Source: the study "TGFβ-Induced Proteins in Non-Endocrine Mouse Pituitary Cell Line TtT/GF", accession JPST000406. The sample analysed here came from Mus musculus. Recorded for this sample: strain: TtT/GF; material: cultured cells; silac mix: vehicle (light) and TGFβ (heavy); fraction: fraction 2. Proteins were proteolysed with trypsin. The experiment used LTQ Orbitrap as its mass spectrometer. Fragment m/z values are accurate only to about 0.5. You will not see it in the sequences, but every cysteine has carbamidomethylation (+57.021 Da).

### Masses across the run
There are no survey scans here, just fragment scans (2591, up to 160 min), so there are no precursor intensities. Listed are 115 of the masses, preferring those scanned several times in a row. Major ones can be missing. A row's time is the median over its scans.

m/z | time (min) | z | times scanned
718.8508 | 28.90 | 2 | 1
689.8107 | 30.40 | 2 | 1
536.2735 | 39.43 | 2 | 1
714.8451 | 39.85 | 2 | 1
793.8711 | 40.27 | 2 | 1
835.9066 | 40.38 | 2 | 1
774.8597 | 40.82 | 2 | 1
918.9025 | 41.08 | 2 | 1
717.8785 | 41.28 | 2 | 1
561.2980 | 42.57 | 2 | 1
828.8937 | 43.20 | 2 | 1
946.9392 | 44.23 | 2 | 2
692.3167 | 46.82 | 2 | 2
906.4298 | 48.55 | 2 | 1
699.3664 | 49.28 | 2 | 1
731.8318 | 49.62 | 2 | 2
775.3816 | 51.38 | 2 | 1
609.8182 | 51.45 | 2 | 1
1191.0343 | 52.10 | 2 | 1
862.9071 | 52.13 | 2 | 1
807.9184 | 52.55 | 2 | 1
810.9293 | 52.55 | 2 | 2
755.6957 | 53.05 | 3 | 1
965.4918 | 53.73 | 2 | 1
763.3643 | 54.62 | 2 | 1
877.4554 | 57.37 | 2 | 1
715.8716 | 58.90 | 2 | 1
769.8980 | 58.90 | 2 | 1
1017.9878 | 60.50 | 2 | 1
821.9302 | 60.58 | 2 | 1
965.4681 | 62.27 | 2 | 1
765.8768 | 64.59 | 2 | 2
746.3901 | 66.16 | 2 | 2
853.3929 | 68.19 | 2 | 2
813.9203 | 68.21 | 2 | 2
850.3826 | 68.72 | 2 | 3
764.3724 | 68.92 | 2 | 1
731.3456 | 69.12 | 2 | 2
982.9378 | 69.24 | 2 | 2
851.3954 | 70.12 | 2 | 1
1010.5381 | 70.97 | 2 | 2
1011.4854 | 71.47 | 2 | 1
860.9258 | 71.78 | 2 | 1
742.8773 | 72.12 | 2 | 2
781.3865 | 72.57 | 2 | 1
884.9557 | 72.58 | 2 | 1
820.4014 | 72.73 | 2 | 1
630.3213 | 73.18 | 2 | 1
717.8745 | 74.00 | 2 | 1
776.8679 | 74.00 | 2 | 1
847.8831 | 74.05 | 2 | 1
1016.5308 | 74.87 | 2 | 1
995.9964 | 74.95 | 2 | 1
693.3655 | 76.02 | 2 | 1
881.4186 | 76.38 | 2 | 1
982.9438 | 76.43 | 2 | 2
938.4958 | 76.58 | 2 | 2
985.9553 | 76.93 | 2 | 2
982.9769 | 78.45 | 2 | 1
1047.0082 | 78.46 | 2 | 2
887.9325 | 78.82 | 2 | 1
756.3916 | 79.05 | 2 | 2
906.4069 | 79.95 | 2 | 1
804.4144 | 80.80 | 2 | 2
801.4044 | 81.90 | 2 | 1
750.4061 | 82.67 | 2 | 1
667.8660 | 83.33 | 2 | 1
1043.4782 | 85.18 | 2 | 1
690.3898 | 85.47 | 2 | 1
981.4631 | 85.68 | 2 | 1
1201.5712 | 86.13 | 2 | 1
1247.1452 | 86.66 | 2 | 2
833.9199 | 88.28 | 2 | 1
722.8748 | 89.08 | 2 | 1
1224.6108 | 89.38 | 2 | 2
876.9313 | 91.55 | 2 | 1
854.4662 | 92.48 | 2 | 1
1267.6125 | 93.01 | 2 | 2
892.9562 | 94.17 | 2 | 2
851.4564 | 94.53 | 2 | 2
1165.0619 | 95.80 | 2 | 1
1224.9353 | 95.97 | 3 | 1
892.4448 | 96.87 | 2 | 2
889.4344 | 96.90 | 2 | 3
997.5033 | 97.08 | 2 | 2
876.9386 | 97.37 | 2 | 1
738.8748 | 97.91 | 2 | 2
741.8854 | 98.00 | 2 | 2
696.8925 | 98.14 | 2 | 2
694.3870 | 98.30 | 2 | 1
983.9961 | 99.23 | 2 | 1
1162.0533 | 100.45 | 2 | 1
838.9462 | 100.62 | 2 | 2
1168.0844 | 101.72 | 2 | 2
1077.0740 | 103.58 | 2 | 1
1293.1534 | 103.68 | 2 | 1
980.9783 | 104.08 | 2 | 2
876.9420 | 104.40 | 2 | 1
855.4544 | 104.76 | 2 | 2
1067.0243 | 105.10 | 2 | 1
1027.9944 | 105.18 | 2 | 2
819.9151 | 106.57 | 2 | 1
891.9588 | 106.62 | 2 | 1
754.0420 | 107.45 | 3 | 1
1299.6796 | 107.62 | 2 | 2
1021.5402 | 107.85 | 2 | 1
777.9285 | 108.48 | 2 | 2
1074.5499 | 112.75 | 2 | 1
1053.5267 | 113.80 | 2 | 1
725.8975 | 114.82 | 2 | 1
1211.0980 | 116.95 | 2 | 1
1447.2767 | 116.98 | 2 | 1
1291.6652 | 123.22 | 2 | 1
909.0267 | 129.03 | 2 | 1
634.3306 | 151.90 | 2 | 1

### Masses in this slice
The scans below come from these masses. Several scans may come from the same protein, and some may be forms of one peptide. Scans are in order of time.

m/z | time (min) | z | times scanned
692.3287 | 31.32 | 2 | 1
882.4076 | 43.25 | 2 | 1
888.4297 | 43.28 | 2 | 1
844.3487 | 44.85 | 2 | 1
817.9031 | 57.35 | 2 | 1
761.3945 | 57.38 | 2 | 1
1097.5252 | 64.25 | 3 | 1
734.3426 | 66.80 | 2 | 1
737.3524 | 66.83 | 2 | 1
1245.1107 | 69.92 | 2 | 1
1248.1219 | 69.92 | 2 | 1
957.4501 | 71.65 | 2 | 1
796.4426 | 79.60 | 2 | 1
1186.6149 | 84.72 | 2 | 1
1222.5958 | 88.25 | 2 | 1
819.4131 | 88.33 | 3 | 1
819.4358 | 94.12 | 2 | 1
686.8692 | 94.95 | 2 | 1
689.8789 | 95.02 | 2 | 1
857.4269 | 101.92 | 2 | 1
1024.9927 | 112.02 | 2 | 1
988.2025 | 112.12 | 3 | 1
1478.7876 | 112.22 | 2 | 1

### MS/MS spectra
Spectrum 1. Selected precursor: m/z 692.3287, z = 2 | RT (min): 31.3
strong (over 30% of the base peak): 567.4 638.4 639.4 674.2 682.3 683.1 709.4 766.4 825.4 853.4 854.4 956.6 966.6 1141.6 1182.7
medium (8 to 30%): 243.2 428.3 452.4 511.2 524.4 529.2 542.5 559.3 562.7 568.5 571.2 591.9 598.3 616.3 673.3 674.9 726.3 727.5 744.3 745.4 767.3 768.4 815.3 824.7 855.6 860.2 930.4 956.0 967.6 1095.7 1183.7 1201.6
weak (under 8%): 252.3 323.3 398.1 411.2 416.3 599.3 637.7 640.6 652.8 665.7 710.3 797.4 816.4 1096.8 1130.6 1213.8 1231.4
Candidate peptides:
* LEGQMGEDGNSIK[Label:13C(6)] (confident)
Source protein: Neural cell adhesion molecule 1 (Ncam1, P13595)
What each peak is:
243.2	b2
411.2	b4-NH3
428.3	b4
524.4	y5
559.3	b5
571.2	y11^2
598.3	b6-H2O
616.3	b6
639.4	y6
683.1	precursor-H2O^2
745.4	b7
768.4	y7
825.4	y8
956.6	y9
1141.6	y11

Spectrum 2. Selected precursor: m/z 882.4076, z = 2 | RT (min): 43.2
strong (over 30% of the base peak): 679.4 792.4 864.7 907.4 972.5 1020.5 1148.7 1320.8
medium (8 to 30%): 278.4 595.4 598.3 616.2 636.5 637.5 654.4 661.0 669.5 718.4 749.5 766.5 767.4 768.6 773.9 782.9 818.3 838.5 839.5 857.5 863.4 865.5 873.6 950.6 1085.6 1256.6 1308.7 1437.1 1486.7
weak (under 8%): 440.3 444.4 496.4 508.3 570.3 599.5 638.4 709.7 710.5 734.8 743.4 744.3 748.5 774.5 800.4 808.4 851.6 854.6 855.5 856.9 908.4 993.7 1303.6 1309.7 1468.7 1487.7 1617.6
Candidate peptides:
* GAAEDGDKLDIGNTEMK (confident)
Source protein: B-cell receptor-associated protein 31 (Bcap31, Q61335)
What each peak is:
278.4	y2
444.4	b5
508.3	y4
598.3	b7-H2O
616.2	b7
661.0	y12^2
679.4	y6
718.4	y13^2
744.3	b8
773.9	y14-H2O^2
782.9	y14^2
792.4	y7
818.3	y15^2
839.5	b9-H2O
857.5	b9
873.6	precursor-H2O^2
907.4	y8
908.4	y8 isotope
972.5	b10
1020.5	y9
1085.6	b11
1148.7	y10
1256.6	b13
1320.8	y12
1468.7	b15-H2O
1486.7	b15
1487.7	b15 isotope

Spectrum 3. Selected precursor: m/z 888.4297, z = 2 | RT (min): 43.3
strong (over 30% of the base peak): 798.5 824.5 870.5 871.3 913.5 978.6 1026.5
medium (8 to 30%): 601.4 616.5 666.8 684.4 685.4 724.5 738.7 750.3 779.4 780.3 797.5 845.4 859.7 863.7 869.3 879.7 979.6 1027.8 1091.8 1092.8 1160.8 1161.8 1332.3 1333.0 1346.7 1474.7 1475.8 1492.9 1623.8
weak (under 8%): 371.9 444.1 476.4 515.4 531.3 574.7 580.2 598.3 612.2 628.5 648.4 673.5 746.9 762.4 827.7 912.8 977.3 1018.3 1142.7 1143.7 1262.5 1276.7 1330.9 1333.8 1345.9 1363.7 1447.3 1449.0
Relative to scan 2, the neutral mass is about 12.04 Da heavier. Recurring here: that scan's b7. Shifted by that mass, divided by the ion's charge: scan 2's y10 to 1160.8, y12 to 1333.0, y13^2 to 724.5, y15^2 to 824.5.
Candidate peptides:
* GAAEDGDK[Label:13C(6)]LDIGNTEMK[Label:13C(6)] (confident)
Source protein: B-cell receptor-associated protein 31 (Bcap31, Q61335)
What each peak is:
598.3	b7-H2O
616.5	b7
628.5	y5
685.4	y6
724.5	y13^2
746.9	b15^2
750.3	b8
798.5	y7
824.5	y15^2
845.4	b9-H2O
863.7	b9
879.7	precursor-H2O^2
913.5	y8
978.6	b10
979.6	b10 isotope
1026.5	y9
1091.8	b11
1092.8	b11 isotope
1142.7	y10-H2O
1143.7	y10-NH3
1160.8	y10
1161.8	y10 isotope
1333.0	y12
1333.8	y12 isotope
1345.9	b14-H2O
1346.7	b14-NH3
1363.7	b14
1474.7	b15-H2O
1475.8	b15-NH3
1492.9	b15
1623.8	b16

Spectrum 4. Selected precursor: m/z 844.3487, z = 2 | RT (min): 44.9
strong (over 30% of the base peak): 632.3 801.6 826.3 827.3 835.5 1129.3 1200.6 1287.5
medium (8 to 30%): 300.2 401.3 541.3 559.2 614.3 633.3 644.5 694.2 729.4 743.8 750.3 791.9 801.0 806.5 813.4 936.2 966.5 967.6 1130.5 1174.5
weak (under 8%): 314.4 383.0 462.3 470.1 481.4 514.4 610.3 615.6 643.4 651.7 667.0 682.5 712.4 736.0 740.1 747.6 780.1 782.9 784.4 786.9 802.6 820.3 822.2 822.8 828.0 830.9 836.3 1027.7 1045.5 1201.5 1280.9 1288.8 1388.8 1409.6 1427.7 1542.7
Candidate peptides:
* SPDTSAYCYETMEK[Label:13C(6)] (confident)
Source protein: Microtubule-associated protein 1B (Map1b, P14873)
What each peak is:
300.2	b3
401.3	b4
470.1	b5-H2O
514.4	y4
541.3	b6-H2O
559.2	b6
643.4	y5
644.5	y10^2
791.9	y13-H2O^2
801.0	y13^2
806.5	y6
835.5	precursor-H2O^2
966.5	y7
967.6	y7 isotope
1045.5	b9
1129.3	y8
1130.5	y8 isotope
1174.5	b10
1200.6	y9
1201.5	y9 isotope
1287.5	y10
1388.8	y11

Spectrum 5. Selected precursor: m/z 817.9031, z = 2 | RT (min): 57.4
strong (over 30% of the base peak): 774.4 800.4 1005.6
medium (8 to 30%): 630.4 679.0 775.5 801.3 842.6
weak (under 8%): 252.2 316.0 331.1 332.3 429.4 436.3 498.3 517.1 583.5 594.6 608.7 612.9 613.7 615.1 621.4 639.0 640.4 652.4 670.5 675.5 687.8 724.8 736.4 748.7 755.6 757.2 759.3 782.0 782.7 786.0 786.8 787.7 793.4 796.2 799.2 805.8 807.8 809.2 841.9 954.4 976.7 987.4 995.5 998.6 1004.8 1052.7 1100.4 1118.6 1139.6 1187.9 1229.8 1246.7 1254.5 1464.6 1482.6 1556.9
Candidate peptides:
* LFQQIYSDGSDEVK[Label:13C(6)] (confident)
Source protein: Protein SGT1 homolog (Sugt1, Q9CX34)
What each peak is:
252.2	y2
630.4	b5
679.0	y12-H2O^2
687.8	y12^2
793.4	b6
842.6	y8
987.4	y9-H2O
995.5	b8
1005.6	y9
1118.6	y10
1139.6	b10

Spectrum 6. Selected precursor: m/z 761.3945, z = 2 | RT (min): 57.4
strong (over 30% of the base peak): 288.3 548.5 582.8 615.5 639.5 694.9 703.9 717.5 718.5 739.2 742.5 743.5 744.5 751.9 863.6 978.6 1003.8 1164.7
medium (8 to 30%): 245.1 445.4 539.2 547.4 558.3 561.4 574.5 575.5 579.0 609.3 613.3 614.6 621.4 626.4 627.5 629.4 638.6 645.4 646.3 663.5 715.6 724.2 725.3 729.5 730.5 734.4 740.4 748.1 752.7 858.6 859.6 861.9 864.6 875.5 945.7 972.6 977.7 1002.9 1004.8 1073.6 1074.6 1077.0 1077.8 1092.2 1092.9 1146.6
Candidate peptides:
* DEISVDSLDFNK[Label:13C(6)]K[Label:13C(6)] (confident)
Source protein: Serine/threonine-protein phosphatase 2A 55 kDa regulatory subunit B alpha isoform (Ppp2r2a, Q6P1F6) (or a close relative)
What each peak is:
245.1	b2
445.4	b4
548.5	y4
582.8	y10^2
639.5	y11^2
645.4	y5-H2O
646.3	y5-H2O isotope
663.5	y5
703.9	y12^2
863.6	y7
864.6	y7 isotope
978.6	y8
1077.8	y9
1164.7	y10

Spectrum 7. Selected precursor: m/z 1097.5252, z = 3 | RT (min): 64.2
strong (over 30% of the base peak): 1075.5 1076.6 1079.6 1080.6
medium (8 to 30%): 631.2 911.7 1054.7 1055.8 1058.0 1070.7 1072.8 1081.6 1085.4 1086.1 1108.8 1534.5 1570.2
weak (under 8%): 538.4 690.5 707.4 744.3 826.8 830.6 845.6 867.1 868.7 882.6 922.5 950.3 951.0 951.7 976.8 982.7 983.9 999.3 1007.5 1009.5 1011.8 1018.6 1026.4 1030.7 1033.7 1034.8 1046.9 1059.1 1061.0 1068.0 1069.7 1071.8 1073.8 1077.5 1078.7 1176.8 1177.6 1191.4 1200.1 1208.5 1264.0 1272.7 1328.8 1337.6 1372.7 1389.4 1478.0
Candidate peptides:
* ALETMAEQTTDVVHSPSTDTTPGPDTEAALAK[Label:13C(6)] (fairly confident)
Source protein: Microtubule-associated protein 4 (Map4, P27546)
What each peak is:
951.7	y19^2
1007.5	b19^2
1058.0	b20^2
1075.5	y11
1108.8	b21^2
1272.7	b12-H2O
1372.7	b13-NH3
1478.0	b29^2
1534.5	b30^2

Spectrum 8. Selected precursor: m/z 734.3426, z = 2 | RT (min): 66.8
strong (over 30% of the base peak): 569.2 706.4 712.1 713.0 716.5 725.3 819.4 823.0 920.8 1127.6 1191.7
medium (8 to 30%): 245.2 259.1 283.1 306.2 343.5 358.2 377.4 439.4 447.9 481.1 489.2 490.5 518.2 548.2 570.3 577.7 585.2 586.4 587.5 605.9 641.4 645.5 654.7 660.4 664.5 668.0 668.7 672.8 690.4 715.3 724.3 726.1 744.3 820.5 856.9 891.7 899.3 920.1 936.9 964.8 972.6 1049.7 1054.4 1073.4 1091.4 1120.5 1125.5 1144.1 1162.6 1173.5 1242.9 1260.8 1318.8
Candidate peptides:
* FEAAETLEEAAMR (confident)
Source protein: Kinesin light chain (Klc1, A0A5F8MPZ2)
What each peak is:
259.1	b2-H2O
306.2	y2
377.4	y3
548.2	b5
706.4	y6
725.3	precursor-H2O^2
744.3	b7-H2O
819.4	y7
820.5	y7 isotope
891.7	b8
920.8	y8
1049.7	y9
1073.4	b10-H2O
1091.4	b10
1120.5	y10
1162.6	b11
1191.7	y11

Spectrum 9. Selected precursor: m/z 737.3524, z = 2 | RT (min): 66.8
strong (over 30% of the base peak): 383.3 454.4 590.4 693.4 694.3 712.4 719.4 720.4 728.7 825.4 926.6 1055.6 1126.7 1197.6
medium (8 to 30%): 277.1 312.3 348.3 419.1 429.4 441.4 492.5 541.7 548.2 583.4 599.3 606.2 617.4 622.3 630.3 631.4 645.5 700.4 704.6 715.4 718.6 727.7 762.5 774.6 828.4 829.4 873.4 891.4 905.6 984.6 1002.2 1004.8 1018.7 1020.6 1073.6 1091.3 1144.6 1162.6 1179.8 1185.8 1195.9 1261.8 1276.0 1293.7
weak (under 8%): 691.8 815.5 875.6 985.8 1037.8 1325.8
Compared with scan 8, the neutral mass is about 6.02 Da heavier. Shared peaks include that scan's b5, b8 and b11. Moved by the same mass: that scan's y2 to 312.3, y3 to 383.3, y6 to 712.4, y7 to 825.4, y8 to 926.6.
Candidate peptides:
* FEAAETLEEAAMR[Label:13C(6)] (confident)
Source protein: Kinesin light chain (Klc1, A0A5F8MPZ2)
What each peak is:
277.1	b2
312.3	y2
348.3	b3
383.3	y3
419.1	b4
454.4	y4
548.2	b5
583.4	y5
599.3	y11^2
631.4	b6-H2O
712.4	y6
728.7	precursor-H2O^2
762.5	b7
825.4	y7
873.4	b8-H2O
891.4	b8
926.6	y8
1020.6	b9
1055.6	y9
1073.6	b10-H2O
1126.7	y10
1144.6	b11-H2O
1162.6	b11
1197.6	y11
1293.7	b12

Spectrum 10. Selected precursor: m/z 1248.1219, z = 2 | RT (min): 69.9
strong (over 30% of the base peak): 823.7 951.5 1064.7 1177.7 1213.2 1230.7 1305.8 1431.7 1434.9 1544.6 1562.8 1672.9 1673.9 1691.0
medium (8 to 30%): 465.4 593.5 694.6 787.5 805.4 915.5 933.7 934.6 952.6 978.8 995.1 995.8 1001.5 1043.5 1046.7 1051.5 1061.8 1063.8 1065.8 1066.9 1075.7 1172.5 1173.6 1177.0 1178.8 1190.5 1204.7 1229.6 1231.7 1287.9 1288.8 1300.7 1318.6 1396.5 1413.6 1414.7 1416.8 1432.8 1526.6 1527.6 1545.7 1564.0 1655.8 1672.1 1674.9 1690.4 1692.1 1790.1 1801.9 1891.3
Candidate peptides:
* SEEMQTVQQEQILQETQALQK[Label:13C(6)] (confident)
Source protein: Plectin (Plec, Q9QXS1)
What each peak is:
465.4	y4
593.5	y5
694.6	y6
787.5	b7-H2O
805.4	b7
823.7	y7
915.5	b8-H2O
933.7	b8 or y8-H2O
951.5	y8
952.6	y8 isotope
1043.5	b9-H2O
1046.7	y9-H2O
1064.7	y9
1065.8	y9 isotope
1075.7	y18^2
1172.5	b10-H2O
1173.6	b10-H2O isotope
1177.7	y10
1178.8	y10 isotope
1190.5	b10
1204.7	y20^2
1287.9	y11-H2O
1288.8	y11-H2O isotope
1300.7	b11-H2O
1305.8	y11
1318.6	b11
1413.6	b12-H2O
1416.8	y12-H2O
1431.7	b12
1432.8	b12 isotope
1434.9	y12
1544.6	b13
1545.7	b13 isotope
1562.8	y13
1564.0	y13 isotope
1655.8	b14-NH3
1672.9	b14
1691.0	y14
1692.1	y14 isotope
1790.1	y15
1801.9	b15
1891.3	y16

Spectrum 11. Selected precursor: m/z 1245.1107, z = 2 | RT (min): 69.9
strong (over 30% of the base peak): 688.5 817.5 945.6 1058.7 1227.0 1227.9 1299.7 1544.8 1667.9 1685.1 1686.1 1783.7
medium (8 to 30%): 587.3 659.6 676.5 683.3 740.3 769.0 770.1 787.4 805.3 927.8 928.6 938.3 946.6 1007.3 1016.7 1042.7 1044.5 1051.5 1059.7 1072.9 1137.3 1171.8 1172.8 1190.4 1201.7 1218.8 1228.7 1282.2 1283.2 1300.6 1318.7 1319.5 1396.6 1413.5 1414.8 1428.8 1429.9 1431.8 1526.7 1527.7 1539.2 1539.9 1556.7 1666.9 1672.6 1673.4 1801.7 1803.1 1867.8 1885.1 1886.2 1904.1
Against scan 10, this peptide measures about 6.02 Da lighter. The peaks in common include scan 10's b7, b10, b11, b12, b13 and b15. Moved by the same mass: that scan's y6 to 688.5, y7 to 817.5, y8 to 945.6, y9 to 1058.7, y10 to 1171.8.
Candidate peptides:
* SEEMQTVQQEQILQETQALQK (confident)
Source protein: Plectin (Plec, Q9QXS1)
What each peak is:
587.3	y5 or b5-H2O
688.5	y6
787.4	b7-H2O
805.3	b7
817.5	y7
945.6	y8
946.6	y8 isotope
1007.3	y17^2
1044.5	b9-NH3
1058.7	y9
1059.7	y9 isotope
1072.9	y18^2
1137.3	y19^2
1171.8	y10
1172.8	y10 isotope
1190.4	b10
1201.7	y20^2
1299.7	y11
1318.7	b11
1414.8	b12-NH3
1428.8	y12
1429.9	y12 isotope
1431.8	b12
1526.7	b13-H2O
1539.9	y13-NH3
1544.8	b13
1556.7	y13
1666.9	y14-H2O
1667.9	y14-NH3
1685.1	y14
1686.1	y14 isotope
1783.7	y15
1801.7	b15
1885.1	y16
1886.2	y16 isotope

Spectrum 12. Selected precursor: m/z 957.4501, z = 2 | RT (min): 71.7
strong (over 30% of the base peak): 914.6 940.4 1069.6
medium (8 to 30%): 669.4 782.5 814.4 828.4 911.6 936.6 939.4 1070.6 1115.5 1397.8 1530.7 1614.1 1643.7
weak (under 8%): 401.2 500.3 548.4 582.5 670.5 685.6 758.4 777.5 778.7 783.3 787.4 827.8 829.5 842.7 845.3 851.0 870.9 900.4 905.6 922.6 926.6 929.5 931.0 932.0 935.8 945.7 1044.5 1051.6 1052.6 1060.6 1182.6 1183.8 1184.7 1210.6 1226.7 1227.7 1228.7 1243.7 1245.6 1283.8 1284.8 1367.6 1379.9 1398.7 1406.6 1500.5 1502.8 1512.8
Candidate peptides:
* WNTDNTLGTEISWENK[Label:13C(6)] (confident)
Source protein: Non-selective voltage-gated ion channel VDAC3 (Vdac3, Q60931)
What each peak is:
500.3	b4-NH3
582.5	y4
669.4	y5
670.5	y5 isotope
782.5	y6
828.4	b7-NH3
829.5	b7-NH3 isotope
911.6	y7
1051.6	y9-H2O
1069.6	y9
1070.6	y9 isotope
1115.5	b10-NH3
1227.7	b11-H2O
1245.6	b11
1283.8	y11
1379.9	y12-H2O
1397.8	y12
1398.7	y12 isotope
1512.8	y13

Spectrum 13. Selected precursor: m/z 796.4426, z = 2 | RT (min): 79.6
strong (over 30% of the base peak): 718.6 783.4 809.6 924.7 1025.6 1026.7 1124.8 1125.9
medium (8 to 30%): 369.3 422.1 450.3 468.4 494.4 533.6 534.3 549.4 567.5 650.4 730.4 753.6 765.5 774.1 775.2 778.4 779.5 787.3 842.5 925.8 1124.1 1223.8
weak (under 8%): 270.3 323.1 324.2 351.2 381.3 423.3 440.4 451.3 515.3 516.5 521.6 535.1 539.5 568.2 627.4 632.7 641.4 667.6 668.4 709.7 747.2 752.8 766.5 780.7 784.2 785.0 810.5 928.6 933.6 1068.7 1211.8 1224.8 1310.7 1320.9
Candidate peptides:
* VGPDVVTDPAFLVTR[Label:13C(6)] (confident)
Source protein: U3 small nucleolar ribonucleoprotein protein IMP3 (Imp3, Q921Y2)
What each peak is:
351.2	b4-H2O
369.3	b4
381.3	y3
440.4	a5
450.3	b5-H2O
451.3	b5-H2O isotope
468.4	b5
494.4	y4
539.5	a6
549.4	b6-H2O
567.5	b6
641.4	y5
650.4	b7-H2O
668.4	b7
718.6	y13^2
747.2	y14^2
765.5	b8-H2O
766.5	b8-H2O isotope
783.4	b8
787.3	precursor-H2O^2
809.6	y7
810.5	y7 isotope
924.7	y8
925.8	y8 isotope
933.6	b10-H2O
1025.6	y9
1026.7	y9 isotope
1124.8	y10
1125.9	y10 isotope
1211.8	b12
1223.8	y11
1224.8	y11 isotope
1310.7	b13
1320.9	y12-H2O

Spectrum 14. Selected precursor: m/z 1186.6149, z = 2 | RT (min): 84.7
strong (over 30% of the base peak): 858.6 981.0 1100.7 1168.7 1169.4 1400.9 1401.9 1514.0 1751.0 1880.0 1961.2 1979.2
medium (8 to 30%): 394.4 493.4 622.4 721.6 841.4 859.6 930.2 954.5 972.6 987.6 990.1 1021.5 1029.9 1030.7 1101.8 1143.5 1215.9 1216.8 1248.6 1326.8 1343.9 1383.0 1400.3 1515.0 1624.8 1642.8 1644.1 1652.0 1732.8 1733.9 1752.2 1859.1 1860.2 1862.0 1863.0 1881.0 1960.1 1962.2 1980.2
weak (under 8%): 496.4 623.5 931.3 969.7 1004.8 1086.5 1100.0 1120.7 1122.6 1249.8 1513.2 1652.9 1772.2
Candidate peptides:
* EAIVTSEELGQDLEHVEVLQK[Label:13C(6)] (confident)
Source protein: Spectrin alpha chain, non-erythrocytic 1 (Sptan1, P16546)
What each peak is:
394.4	y3
493.4	y4
496.4	b5-H2O
622.4	y5
623.5	y5 isotope
721.6	y6
841.4	b8-H2O
858.6	y7
930.2	y16^2
954.5	b9-H2O
969.7	y8-H2O
972.6	b9
981.0	y17^2
987.6	y8
990.1	b18^2
1086.5	y19^2
1100.7	y9
1101.8	y9 isotope
1122.6	y20^2
1215.9	y10
1216.8	y10 isotope
1326.8	y11-NH3
1343.9	y11
1400.9	y12
1401.9	y12 isotope
1514.0	y13
1642.8	y14
1652.0	b15
1652.9	b15 isotope
1733.9	b16-NH3
1751.0	b16
1752.2	b16 isotope
1772.2	y15
1859.1	y16
1860.2	y16 isotope
1862.0	b17-H2O
1880.0	b17
1881.0	b17 isotope
1960.1	y17
1961.2	b18-H2O
1962.2	b18-H2O isotope
1979.2	b18
1980.2	b18 isotope

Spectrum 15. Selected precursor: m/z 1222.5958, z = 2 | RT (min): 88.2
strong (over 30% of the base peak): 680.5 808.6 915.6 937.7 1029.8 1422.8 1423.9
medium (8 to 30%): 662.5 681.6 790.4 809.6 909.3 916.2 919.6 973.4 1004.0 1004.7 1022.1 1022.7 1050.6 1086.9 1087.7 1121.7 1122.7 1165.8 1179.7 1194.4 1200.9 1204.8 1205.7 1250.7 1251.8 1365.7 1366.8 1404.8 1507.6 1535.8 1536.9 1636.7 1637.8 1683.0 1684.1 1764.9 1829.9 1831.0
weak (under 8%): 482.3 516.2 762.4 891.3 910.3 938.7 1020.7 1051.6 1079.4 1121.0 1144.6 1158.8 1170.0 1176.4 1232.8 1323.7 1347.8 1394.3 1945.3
Candidate peptides:
* GVDDLDFFIGDEAIEKPTYATK (confident)
Source protein: Actin-related protein 3 (Actr3, Q99JY9)
What each peak is:
662.5	y6-H2O
680.5	y6
681.6	y6 isotope
762.4	b7
790.4	y7-H2O
808.6	y7
809.6	y7 isotope
891.3	b8-H2O
909.3	b8
910.3	b8 isotope
915.6	y16^2
919.6	y8-H2O
937.7	y8
938.7	y8 isotope
1020.7	y18-H2O^2
1022.7	b9
1029.8	y18^2
1050.6	y9
1079.4	b10
1121.7	y10
1122.7	y10 isotope
1144.6	y20^2
1194.4	b11 or y21^2
1232.8	y11-H2O
1250.7	y11
1251.8	y11 isotope
1323.7	b12
1347.8	y12-H2O
1365.7	y12
1366.8	y12 isotope
1404.8	y13-H2O
1422.8	y13
1423.9	y13 isotope
1507.6	b14
1535.8	y14
1536.9	y14 isotope
1636.7	b15
1637.8	b15 isotope
1683.0	y15
1684.1	y15 isotope
1764.9	b16
1829.9	y16
1831.0	y16 isotope

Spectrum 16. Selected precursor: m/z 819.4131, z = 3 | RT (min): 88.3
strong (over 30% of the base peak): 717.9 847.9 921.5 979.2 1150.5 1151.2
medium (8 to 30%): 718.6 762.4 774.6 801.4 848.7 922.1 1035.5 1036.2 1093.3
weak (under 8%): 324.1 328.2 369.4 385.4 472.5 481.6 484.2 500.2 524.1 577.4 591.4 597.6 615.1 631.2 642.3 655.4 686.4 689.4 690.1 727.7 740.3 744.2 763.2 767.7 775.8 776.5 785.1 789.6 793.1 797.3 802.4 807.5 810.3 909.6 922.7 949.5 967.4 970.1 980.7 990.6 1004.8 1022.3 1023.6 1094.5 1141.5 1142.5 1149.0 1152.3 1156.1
Against scan 15, this peptide measures about 12.04 Da heavier. The peaks in common include that scan's b7 and b9. Moved by the same mass, divided by the ion's charge: scan 15's y16^2 to 921.5, y18^2 to 1035.5, y20^2 to 1150.5.
Candidate peptides:
* GVDDLDFFIGDEAIEK[Label:13C(6)]PTYATK[Label:13C(6)] (confident)
Source protein: Actin-related protein 3 (Actr3, Q99JY9)
What each peak is:
500.2	b5
615.1	b6
686.4	y6
717.9	y13^2
744.2	b7-H2O
762.4	b7
763.2	b7 isotope
774.6	y14^2
847.9	y15^2
921.5	y16^2
979.2	y17^2
1022.3	b9
1035.5	y18^2
1093.3	y19^2 or b20-H2O^2
1150.5	y20^2

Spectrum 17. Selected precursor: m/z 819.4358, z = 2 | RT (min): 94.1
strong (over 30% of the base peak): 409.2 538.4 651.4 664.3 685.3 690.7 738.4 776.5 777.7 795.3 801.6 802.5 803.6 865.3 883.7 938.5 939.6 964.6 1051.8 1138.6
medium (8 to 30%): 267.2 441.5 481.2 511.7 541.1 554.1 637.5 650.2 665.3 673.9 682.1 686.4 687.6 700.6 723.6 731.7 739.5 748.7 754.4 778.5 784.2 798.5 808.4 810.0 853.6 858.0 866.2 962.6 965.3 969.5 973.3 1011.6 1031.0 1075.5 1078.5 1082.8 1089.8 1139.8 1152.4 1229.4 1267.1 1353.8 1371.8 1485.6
Candidate peptides:
* EELQSLISSLEAANK[Label:13C(6)] (confident)
Source protein: COMM domain-containing protein 8 (Commd8, Q9CZG3)
What each peak is:
267.2	y2
409.2	y4
538.4	y5
651.4	y6
690.7	y13^2
738.4	y7
739.5	y7 isotope
808.4	y8-NH3
938.5	y9
939.6	y9 isotope
969.5	b9-H2O
1138.6	y11
1353.8	b13-H2O
1371.8	b13
1485.6	b14

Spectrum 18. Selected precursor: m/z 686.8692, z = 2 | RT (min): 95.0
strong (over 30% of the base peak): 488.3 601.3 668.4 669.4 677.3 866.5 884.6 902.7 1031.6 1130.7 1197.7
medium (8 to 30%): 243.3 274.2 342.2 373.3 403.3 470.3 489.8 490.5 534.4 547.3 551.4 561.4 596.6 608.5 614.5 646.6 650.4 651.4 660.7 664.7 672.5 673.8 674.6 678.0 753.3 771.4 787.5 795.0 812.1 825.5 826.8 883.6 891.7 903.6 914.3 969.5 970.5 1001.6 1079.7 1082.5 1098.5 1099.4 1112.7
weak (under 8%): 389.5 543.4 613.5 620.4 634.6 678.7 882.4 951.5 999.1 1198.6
Candidate peptides:
* NQVEDLLATLEK (confident)
Source protein: Nicastrin (Ncstn, P57716)
What each peak is:
243.3	b2
342.2	b3
389.5	y3
490.5	y4
543.4	y5-H2O
561.4	y5
674.6	y6
678.0	precursor-H2O^2
787.5	y7
866.5	b8-NH3
883.6	b8
902.7	y8
903.6	y8 isotope
1031.6	y9
1079.7	b10-H2O
1112.7	y10-H2O
1130.7	y10

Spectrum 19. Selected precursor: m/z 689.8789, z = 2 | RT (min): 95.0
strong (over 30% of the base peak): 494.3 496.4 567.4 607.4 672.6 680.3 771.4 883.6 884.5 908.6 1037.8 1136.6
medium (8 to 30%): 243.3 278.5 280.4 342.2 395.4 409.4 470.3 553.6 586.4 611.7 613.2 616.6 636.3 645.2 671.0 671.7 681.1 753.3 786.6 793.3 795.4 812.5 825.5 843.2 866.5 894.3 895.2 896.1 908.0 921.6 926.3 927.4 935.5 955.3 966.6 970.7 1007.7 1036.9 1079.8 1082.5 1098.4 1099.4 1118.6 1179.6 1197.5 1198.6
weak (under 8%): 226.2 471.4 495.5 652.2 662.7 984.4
Against scan 18, the neutral mass is about 6.02 Da heavier. The peaks in common include that scan's b2, b3 and b8. Shifted by that mass: scan 18's y3 to 395.4, y4 to 496.4, y5 to 567.4, y6 to 680.3, y8 to 908.6.
Candidate peptides:
* NQVEDLLATLEK[Label:13C(6)] (confident)
Source protein: Nicastrin (Ncstn, P57716)
What each peak is:
226.2	b2-NH3
243.3	b2
342.2	b3
395.4	y3
496.4	y4
567.4	y5
586.4	b5
662.7	y6-H2O
680.3	y6
795.4	b7-NH3
812.5	b7
866.5	b8-NH3
883.6	b8
908.6	y8
966.6	b9-H2O
984.4	b9
1037.8	y9
1079.8	b10-H2O
1118.6	y10-H2O
1136.6	y10

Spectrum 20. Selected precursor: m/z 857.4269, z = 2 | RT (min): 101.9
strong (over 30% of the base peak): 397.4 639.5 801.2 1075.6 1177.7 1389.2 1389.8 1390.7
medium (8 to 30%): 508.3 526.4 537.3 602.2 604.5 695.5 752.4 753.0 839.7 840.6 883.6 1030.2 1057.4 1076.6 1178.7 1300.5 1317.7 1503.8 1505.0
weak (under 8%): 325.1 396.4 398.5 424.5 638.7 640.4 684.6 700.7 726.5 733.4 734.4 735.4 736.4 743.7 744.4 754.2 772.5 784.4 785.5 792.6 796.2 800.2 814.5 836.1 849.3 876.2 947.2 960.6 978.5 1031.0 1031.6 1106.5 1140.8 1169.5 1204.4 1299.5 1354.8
Candidate peptides:
* IPNPDFFEDLEPFK[Label:13C(6)] (confident)
Source protein: Calnexin (Canx, P35564)
What each peak is:
397.4	y3
398.5	y3 isotope
508.3	y4-H2O
526.4	y4
537.3	b5
639.5	y5
640.4	y5 isotope
695.5	y11^2
752.4	y12^2
801.2	y13^2
814.5	b7-NH3
883.6	y7
960.6	b8
1057.4	b9-H2O
1075.6	b9
1076.6	b9 isotope
1177.7	y9
1178.7	y9 isotope
1317.7	b11
1389.8	y11
1390.7	y11 isotope
1503.8	y12

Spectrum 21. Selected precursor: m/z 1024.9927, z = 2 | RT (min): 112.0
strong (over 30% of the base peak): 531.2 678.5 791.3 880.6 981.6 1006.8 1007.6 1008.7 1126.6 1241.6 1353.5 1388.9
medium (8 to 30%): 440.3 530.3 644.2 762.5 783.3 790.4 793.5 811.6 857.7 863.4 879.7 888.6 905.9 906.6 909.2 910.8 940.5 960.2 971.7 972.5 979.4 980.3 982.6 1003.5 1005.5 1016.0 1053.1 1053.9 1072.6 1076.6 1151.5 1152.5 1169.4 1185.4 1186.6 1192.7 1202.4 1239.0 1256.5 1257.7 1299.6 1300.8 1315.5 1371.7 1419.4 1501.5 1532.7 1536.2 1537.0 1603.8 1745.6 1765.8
Candidate peptides:
* QCCVLFDFVSDPLSDLK[Label:13C(6)] (confident)
Source protein: Serine/threonine-protein phosphatase 2A 56 kDa regulatory subunit gamma isoform (Ppp2r5c, Q60996)
What each peak is:
530.3	b4-H2O
531.2	b4-NH3
644.2	b5-NH3
678.5	y6
790.4	b6-H2O
791.3	b6-NH3
793.5	y7
863.4	y8-NH3
880.6	y8
979.4	y9
1016.0	precursor-H2O^2
1126.6	y10
1151.5	b9-H2O
1152.5	b9-NH3
1169.4	b9
1241.6	y11
1256.5	b10
1353.5	b11-H2O
1371.7	b11 or y12-NH3
1388.9	y12
1501.5	y13
1765.8	b15-H2O

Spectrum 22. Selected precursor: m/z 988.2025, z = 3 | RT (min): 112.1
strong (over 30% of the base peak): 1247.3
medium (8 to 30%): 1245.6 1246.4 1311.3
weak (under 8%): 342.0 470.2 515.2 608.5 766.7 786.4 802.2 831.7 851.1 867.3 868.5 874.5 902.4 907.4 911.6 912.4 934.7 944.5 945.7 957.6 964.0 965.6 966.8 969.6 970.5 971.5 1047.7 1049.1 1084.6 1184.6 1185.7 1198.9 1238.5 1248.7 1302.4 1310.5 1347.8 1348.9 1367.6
Candidate peptides:
* DLLQPEVAVALLEAQAGTGHIIDPATSAR[Label:13C(6)] (fairly confident)
Source protein: Plectin (Plec, Q9QXS1)
What each peak is:
470.2	b4
608.5	y6
874.5	y26^3
907.4	y18^2
912.4	y27^3
964.0	y19^2
1049.1	y21^2
1084.6	y22^2
1245.6	b12-NH3
1247.3	y25^2
1311.3	y26^2
1367.6	y27^2

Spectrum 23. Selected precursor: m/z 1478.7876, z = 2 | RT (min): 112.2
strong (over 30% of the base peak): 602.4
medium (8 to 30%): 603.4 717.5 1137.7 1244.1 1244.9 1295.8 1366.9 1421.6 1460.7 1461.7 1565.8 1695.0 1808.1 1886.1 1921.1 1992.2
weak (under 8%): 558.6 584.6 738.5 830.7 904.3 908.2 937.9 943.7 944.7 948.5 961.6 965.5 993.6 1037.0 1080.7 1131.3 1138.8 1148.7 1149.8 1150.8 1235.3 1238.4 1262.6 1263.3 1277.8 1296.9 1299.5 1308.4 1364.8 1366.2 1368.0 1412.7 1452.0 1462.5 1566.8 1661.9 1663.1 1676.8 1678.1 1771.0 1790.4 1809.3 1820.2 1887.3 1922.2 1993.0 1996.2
Compared with scan 22, the neutral mass is about 6.03 Da lighter. Moved by the same mass, divided by the ion's charge: that scan's y6 to 602.4, y25^2 to 1244.1, y26^2 to 1308.4, y27^2 to 1364.8.
Candidate peptides:
* DLLQPEVAVALLEAQAGTGHIIDPATSAR (confident)
Source protein: Plectin (Plec, Q9QXS1)
What each peak is:
584.6	y6-H2O
602.4	y6
603.4	y6 isotope
717.5	y7
830.7	y8
943.7	y9
944.7	y9 isotope
965.5	b9
1080.7	y10
1131.3	y23^2
1137.7	y11
1138.8	y11 isotope
1149.8	b11
1150.8	b11 isotope
1244.1	y25^2
1277.8	y13-H2O
1295.8	y13
1296.9	y13 isotope
1308.4	y26^2
1364.8	y27^2
1366.9	y14
1368.0	y14 isotope
1421.6	y28^2
1565.8	y16
1566.8	y16 isotope
1661.9	b16
1663.1	b16 isotope
1695.0	y17
1808.1	y18
1809.3	y18 isotope
1820.2	b18
1921.1	y19
1922.2	y19 isotope
1992.2	y20
1993.0	y20 isotope
1996.2	b20-H2O

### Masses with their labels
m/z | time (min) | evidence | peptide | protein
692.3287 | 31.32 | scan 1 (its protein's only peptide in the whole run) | LEGQMGEDGNSIK[Label:13C(6)] | Ncam1 (rests on one peptide)
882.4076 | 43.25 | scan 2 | GAAEDGDKLDIGNTEMK | Bcap31
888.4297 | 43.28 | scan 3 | GAAEDGDK[Label:13C(6)]LDIGNTEMK[Label:13C(6)] | Bcap31
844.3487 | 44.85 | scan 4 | SPDTSAYCYETMEK[Label:13C(6)] | Map1b
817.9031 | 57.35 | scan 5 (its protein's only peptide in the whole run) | LFQQIYSDGSDEVK[Label:13C(6)] | Sugt1 (rests on one peptide)
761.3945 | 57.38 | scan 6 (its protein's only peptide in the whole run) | DEISVDSLDFNK[Label:13C(6)]K[Label:13C(6)] | Ppp2r2a (or a close relative) (rests on one peptide)
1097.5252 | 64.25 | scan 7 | ALETMAEQTTDVVHSPSTDTTPGPDTEAALAK[Label:13C(6)] | Map4
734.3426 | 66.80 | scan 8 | FEAAETLEEAAMR | Klc1
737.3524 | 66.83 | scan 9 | FEAAETLEEAAMR[Label:13C(6)] | Klc1
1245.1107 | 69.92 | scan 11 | SEEMQTVQQEQILQETQALQK | Plec
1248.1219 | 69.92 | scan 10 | SEEMQTVQQEQILQETQALQK[Label:13C(6)] | Plec
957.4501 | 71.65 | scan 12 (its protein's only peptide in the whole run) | WNTDNTLGTEISWENK[Label:13C(6)] | Vdac3 (rests on one peptide)
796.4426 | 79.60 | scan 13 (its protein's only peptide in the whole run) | VGPDVVTDPAFLVTR[Label:13C(6)] | Imp3 (rests on one peptide)
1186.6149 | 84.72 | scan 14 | EAIVTSEELGQDLEHVEVLQK[Label:13C(6)] | Sptan1
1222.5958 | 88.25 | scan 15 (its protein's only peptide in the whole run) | GVDDLDFFIGDEAIEKPTYATK | Actr3 (rests on one peptide)
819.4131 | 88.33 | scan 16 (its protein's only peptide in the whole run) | GVDDLDFFIGDEAIEK[Label:13C(6)]PTYATK[Label:13C(6)] | Actr3 (rests on one peptide)
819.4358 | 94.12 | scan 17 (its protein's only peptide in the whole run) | EELQSLISSLEAANK[Label:13C(6)] | Commd8 (rests on one peptide)
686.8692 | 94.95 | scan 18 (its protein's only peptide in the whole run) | NQVEDLLATLEK | Ncstn (rests on one peptide)
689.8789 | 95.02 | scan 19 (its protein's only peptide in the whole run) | NQVEDLLATLEK[Label:13C(6)] | Ncstn (rests on one peptide)
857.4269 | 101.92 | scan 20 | IPNPDFFEDLEPFK[Label:13C(6)] | Canx
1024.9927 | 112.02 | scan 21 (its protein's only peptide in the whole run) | QCCVLFDFVSDPLSDLK[Label:13C(6)] | Ppp2r5c (rests on one peptide)
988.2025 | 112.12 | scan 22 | DLLQPEVAVALLEAQAGTGHIIDPATSAR[Label:13C(6)] | Plec
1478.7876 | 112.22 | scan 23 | DLLQPEVAVALLEAQAGTGHIIDPATSAR | Plec

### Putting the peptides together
- Scans 10, 11, 22 and 23: 2 peptides of Plectin (Plec, Q9QXS1). These scans cover residues 2618-2638 and 3191-3219 of its 4691 residues.